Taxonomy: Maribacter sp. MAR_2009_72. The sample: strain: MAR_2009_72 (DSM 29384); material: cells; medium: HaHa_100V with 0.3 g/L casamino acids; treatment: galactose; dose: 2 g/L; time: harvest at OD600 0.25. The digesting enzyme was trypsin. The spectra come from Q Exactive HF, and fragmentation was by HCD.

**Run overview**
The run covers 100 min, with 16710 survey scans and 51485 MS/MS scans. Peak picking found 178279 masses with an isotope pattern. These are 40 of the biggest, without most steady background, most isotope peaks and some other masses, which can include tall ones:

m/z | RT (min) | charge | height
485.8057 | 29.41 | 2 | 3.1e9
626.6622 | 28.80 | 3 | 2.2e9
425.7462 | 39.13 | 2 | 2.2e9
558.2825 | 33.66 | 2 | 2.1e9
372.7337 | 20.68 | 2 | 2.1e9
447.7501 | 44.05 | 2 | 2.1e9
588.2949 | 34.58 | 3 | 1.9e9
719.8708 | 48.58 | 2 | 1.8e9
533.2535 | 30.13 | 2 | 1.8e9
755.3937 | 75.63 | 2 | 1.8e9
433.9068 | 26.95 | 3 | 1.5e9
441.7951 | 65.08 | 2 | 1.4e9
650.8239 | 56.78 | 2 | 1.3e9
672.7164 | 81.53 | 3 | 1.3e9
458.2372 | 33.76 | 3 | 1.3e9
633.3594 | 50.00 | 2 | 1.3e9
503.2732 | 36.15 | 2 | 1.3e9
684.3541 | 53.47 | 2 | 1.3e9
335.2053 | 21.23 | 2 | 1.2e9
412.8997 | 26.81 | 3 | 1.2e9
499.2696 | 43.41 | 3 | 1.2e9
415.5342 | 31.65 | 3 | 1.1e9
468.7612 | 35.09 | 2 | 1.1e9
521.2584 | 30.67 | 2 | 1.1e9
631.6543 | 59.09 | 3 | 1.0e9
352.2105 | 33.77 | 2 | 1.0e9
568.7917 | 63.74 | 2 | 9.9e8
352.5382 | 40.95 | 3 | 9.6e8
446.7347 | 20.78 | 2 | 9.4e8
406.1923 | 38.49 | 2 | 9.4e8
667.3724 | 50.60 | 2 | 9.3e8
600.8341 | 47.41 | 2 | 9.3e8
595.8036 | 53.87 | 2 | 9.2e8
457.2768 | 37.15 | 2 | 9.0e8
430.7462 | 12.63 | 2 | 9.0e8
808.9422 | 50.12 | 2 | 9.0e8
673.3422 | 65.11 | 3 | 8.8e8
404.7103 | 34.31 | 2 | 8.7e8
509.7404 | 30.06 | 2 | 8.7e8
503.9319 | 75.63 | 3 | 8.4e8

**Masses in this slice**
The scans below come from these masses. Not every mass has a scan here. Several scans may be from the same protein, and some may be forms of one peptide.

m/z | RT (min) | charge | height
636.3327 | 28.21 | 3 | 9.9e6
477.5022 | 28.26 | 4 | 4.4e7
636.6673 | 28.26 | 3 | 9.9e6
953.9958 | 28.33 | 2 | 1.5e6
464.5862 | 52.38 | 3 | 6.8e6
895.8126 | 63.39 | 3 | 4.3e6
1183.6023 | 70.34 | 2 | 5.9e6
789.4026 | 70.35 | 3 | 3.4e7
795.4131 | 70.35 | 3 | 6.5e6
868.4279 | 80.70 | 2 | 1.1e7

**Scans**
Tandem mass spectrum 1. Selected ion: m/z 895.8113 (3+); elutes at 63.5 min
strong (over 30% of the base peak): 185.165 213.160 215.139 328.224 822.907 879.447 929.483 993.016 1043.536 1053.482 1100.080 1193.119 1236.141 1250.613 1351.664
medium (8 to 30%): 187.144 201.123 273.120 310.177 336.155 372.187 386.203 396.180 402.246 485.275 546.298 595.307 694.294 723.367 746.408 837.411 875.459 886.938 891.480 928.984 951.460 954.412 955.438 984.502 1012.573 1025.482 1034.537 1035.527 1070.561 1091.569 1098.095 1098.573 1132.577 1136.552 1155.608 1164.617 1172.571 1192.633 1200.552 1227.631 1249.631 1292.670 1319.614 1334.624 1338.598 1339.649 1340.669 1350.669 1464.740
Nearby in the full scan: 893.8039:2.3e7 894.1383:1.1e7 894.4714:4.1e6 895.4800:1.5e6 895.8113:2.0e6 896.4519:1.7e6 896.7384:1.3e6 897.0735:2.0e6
Fragment annotation: 185.165 (a2), 187.144 (LT-CO internal), 201.123 (LS internal), 213.160 (b2), 215.139 (LT internal), 273.120 (SGQ internal), 372.187 (SNIG internal), 386.203 (LSGQ internal), 485.275 (b5), 546.298 (y5), 746.408 (y7), 822.907 (y15^2+), 875.459 (y8), 879.447 (y16^2+), 928.984 (y17^2+), 929.483 (y17^2+ 13C), 984.502 (y18-NH3^2+), 993.016 (y18^2+), 1034.537 (y19-H2O^2+), 1043.536 (y19^2+), 1091.569 (y20-NH3^2+), 1100.080 (y20^2+), 1132.577 (y10), 1155.608 (y21-NH3^2+), 1192.633 (y22^2+), 1227.631 (y23-NH3^2+), 1236.141 (y23^2+), 1292.670 (y24^2+)
Possible identities:
1) VLSGQLTQVLPSRGDAWETVSNIGR with an M+2 precursor - 99%

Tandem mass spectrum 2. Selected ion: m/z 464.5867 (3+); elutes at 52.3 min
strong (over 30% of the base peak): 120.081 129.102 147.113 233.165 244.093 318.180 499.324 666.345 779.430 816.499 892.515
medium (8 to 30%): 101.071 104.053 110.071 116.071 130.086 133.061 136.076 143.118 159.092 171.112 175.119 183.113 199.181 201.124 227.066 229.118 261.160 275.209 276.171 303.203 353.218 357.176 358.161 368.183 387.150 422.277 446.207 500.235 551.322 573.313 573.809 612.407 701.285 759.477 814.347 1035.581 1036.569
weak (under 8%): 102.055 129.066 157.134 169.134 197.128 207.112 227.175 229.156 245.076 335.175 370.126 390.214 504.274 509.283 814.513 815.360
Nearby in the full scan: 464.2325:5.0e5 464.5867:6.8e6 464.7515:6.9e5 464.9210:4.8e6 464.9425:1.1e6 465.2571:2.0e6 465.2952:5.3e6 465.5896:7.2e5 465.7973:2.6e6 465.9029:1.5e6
Fragment annotation: 101.071 (immonium Q), 102.055 (immonium E), 120.081 (immonium F), 129.102 (y1-H2O), 130.086 (y1-NH3), 147.113 (y1), 201.124 (a2), 229.118 (b2), 275.209 (y2), 357.176 (b3), 358.161 (LDE internal), 387.150 (DQE(+14.02) internal), 390.214 (y6^2+), 422.277 (y3), 500.235 (b4), 509.283 (y8-H2O^2+), 551.322 (y4), 573.313 (y9-H2O^2+), 573.809 (y9-NH3^2+), 666.345 (y5), 779.430 (y6), 892.515 (y7), 1035.581 (y8)
Possible identities:
1) IDQE(+14.02)LLDEFKK - 90%

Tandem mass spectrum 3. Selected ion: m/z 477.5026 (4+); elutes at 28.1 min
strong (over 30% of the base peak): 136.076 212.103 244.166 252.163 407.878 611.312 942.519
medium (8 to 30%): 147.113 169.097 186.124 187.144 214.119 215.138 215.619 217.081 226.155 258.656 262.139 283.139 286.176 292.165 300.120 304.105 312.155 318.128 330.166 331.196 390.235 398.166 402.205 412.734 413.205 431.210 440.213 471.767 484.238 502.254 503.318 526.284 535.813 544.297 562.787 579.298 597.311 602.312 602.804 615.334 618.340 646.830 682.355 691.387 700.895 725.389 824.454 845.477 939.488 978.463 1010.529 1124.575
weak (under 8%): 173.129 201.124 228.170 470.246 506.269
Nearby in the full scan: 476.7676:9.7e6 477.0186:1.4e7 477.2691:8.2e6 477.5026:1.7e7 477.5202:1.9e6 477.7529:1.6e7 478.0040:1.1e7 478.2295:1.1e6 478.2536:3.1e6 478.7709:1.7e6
Fragment annotation: 147.113 (y1), 169.097 (AP internal), 187.144 (a2), 212.103 (PN internal), 215.138 (b2), 217.081 (TD internal), 226.155 (y2-H2O), 228.170 (VK internal), 244.166 (y2), 283.139 (APN internal), 286.176 (TIA internal), 300.120 (TDT-H2O internal), 312.155 (b3-H2O), 318.128 (TDT internal), 330.166 (b3), 331.196 (y3), 398.166 (PNAD internal), 407.878 (y11^3+), 412.734 (y7^2+), 413.205 (b4-H2O), 431.210 (b4), 470.246 (y8^2+), 526.284 (b5-H2O), 544.297 (b5), 562.787 (y10^2+), 602.312 (y11-H2O^2+), 602.804 (y11-NH3^2+), 611.312 (y11^2+), 615.334 (b6), 646.830 (y12^2+), 682.355 (y13^2+), 725.389 (y6), 824.454 (y7), 939.488 (y8), 1010.529 (y9), 1124.575 (y10)
Possible identities:
1) LTDTIAAPNADVKEHSPK - 99%

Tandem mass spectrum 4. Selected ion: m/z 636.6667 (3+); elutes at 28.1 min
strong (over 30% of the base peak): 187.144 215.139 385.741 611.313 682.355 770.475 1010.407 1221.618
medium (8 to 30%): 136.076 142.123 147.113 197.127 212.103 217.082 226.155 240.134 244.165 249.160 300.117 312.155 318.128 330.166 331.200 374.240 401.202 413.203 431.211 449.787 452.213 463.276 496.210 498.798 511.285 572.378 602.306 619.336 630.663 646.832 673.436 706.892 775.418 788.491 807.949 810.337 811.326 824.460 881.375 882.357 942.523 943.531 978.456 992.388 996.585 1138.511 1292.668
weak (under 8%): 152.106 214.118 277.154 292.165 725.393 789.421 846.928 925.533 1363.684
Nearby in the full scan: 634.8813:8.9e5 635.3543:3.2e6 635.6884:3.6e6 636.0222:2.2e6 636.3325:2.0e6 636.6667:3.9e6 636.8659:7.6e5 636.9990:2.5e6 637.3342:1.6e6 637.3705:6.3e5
Fragment annotation: 147.113 (y1), 187.144 (a2), 197.127 (b2-H2O), 212.103 (PN internal), 215.139 (b2), 217.082 (TD internal), 226.155 (y2-H2O), 240.134 (AAP internal), 244.165 (y2), 300.117 (TDT-H2O internal), 312.155 (b3-H2O), 318.128 (TDT internal), 330.166 (b3), 331.200 (y3), 401.202 (DTIA internal), 413.203 (b4-H2O), 431.211 (b4), 602.306 (y11-H2O^2+), 611.313 (y11^2+), 630.663 (precursor-NH3^3+), 646.832 (y12^2+), 682.355 (y13^2+), 725.393 (y6), 789.421 (y15^2+), 824.460 (y7), 846.928 (y16^2+), 1221.618 (y11), 1292.668 (y12), 1363.684 (y13)
Possible identities:
1) LTDTIAAPNADVKEHSPK with an M+1 precursor - 99%

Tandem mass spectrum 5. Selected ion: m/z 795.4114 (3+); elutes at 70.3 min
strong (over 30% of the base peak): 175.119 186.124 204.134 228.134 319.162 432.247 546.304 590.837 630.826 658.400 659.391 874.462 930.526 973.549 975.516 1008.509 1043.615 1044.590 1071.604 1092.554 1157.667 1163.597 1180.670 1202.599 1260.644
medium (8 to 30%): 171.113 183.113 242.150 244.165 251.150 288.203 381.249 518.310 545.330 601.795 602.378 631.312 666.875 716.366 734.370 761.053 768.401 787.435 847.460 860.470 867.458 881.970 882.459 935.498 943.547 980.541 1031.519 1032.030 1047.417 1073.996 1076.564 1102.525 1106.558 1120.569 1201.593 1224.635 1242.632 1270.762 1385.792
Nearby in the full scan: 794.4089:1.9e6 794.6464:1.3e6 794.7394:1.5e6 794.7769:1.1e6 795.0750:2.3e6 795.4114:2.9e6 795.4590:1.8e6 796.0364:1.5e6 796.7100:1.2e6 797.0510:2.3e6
Fragment annotation: 175.119 (y1), 288.203 (y2), 630.826 (y11^2+), 658.400 (y5), 716.366 (b7-H2O), 734.370 (b7), 787.435 (y6), 847.460 (b8), 874.462 (y7), 975.516 (b9), 1031.519 (y18-NH3^2+), 1032.030 (y18-NH3^2+ 13C), 1076.564 (y9), 1163.597 (y10), 1201.593 (b11-H2O), 1202.599 (b11-NH3), 1242.632 (y11-H2O), 1260.644 (y11)
Possible identities:
1) VGFESTLIQM(+15.99)PSTTSEQELLR with an M+2 precursor - 90%

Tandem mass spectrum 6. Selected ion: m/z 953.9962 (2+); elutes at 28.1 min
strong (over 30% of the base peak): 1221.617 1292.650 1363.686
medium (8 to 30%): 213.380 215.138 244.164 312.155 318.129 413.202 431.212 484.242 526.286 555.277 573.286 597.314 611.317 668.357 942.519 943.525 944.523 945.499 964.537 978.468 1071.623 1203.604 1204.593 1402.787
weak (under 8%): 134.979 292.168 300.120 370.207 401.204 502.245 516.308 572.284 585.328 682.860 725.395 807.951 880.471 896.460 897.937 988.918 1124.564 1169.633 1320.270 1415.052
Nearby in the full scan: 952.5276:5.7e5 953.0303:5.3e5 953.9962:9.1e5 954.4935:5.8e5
Same neutral mass as scan 3, in a different charge state and at about the same time. The peaks in common include scan 3's b2, b4, y2, y6, y10 and y11^2+.
Fragment annotation: 215.138 (b2), 244.164 (y2), 300.120 (TDT-H2O internal), 312.155 (b3-H2O), 318.129 (TDT internal), 401.204 (DTIA internal), 413.202 (b4-H2O), 431.212 (b4), 526.286 (b5-H2O), 597.314 (b6-H2O), 611.317 (y11^2+), 668.357 (b7-H2O), 725.395 (y6), 1124.564 (y10), 1203.604 (y11-H2O), 1204.593 (y11-NH3), 1221.617 (y11), 1292.650 (y12), 1363.686 (y13)
Possible identities:
1) LTDTIAAPNADVKEHSPK - 90%

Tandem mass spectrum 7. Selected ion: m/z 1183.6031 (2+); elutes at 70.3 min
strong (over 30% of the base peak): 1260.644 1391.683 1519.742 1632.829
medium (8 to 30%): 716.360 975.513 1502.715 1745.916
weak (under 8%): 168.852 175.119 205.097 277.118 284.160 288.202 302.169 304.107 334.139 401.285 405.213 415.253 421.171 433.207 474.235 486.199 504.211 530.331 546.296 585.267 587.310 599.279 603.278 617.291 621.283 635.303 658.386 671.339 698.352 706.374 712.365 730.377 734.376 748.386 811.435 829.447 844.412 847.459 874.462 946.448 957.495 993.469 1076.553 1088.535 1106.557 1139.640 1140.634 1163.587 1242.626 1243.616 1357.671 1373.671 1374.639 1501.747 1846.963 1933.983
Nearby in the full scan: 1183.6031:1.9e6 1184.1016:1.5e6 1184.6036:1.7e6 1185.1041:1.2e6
Fragment annotation: 175.119 (y1), 205.097 (GF internal), 277.118 (FE internal), 284.160 (STL-H2O internal), 288.202 (y2), 302.169 (STL internal), 334.139 (GFE internal), 401.285 (y3), 405.213 (a4), 415.253 (STLI internal), 421.171 (GFES internal), 433.207 (b4), 530.331 (y4), 603.278 (b6-H2O), 621.283 (b6), 658.386 (y5), 706.374 (a7), 716.360 (b7-H2O), 734.376 (b7), 829.447 (b8-H2O), 847.459 (b8), 874.462 (y7), 957.495 (b9-H2O), 975.513 (b9), 1076.553 (y9), 1088.535 (b10-H2O), 1106.557 (b10), 1163.587 (y10), 1242.626 (y11-H2O), 1243.616 (y11-NH3), 1260.644 (y11), 1373.671 (b13-H2O), 1374.639 (b13-NH3), 1391.683 (b13), 1501.747 (y13-H2O), 1502.715 (y13-NH3), 1519.742 (y13), 1632.829 (y14), 1745.916 (y15), 1846.963 (y16), 1933.983 (y17)
Possible identities:
1) VGFESTLIQMPSTTSEQELLR - 99%

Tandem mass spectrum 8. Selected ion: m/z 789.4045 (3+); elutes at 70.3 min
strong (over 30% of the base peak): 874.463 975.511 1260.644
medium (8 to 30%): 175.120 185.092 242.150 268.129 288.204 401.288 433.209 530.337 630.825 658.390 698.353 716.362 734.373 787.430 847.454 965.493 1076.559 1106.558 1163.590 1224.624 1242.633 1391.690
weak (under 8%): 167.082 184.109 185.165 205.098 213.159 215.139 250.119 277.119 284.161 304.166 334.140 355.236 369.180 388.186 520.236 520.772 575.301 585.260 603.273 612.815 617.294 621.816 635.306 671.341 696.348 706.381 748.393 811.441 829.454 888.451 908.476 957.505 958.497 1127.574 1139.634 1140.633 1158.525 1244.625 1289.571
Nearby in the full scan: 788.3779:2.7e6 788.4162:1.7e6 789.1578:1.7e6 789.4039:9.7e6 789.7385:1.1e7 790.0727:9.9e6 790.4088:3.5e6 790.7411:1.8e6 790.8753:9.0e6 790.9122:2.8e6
The same neutral mass as scan 7, in a different charge state and at about the same time. Recurring here: that scan's y1, y2, y3, y5, y7, y9, y10 and y11.
Fragment annotation: 167.082 (PS-H2O internal), 175.120 (y1), 185.092 (PS internal), 205.098 (GF internal), 215.139 (TL internal), 242.150 (IQ internal), 277.119 (FE internal), 288.204 (y2), 304.166 (b3), 334.140 (GFE internal), 355.236 (LIQ internal), 401.288 (y3), 433.209 (b4), 520.236 (b5), 603.273 (b6-H2O), 621.816 (y11-H2O^2+), 630.825 (y11^2+), 658.390 (y5), 696.348 (y12^2+), 706.381 (a7), 716.362 (b7-H2O), 734.373 (b7), 787.430 (y6), 829.454 (b8-H2O), 847.454 (b8), 874.463 (y7), 957.505 (b9-H2O), 958.497 (b9-NH3), 975.511 (b9), 1076.559 (y9), 1106.558 (b10), 1163.590 (y10), 1242.633 (y11-H2O), 1260.644 (y11), 1391.690 (b13)
Possible identities:
1) VGFESTLIQMPSTTSEQELLR - 99%

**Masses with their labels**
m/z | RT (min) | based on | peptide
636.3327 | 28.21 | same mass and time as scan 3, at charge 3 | LTDTIAAPNADVKEHSPK
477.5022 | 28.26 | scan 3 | LTDTIAAPNADVKEHSPK
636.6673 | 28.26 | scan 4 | LTDTIAAPNADVKEHSPK with an M+1 precursor
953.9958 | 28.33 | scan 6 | LTDTIAAPNADVKEHSPK
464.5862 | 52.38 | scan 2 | IDQE(+14.02)LLDEFKK
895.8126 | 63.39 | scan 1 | VLSGQLTQVLPSRGDAWETVSNIGR with an M+2 precursor
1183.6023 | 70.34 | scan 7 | VGFESTLIQMPSTTSEQELLR
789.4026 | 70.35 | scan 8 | VGFESTLIQMPSTTSEQELLR
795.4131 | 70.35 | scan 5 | VGFESTLIQM(+15.99)PSTTSEQELLR with an M+2 precursor
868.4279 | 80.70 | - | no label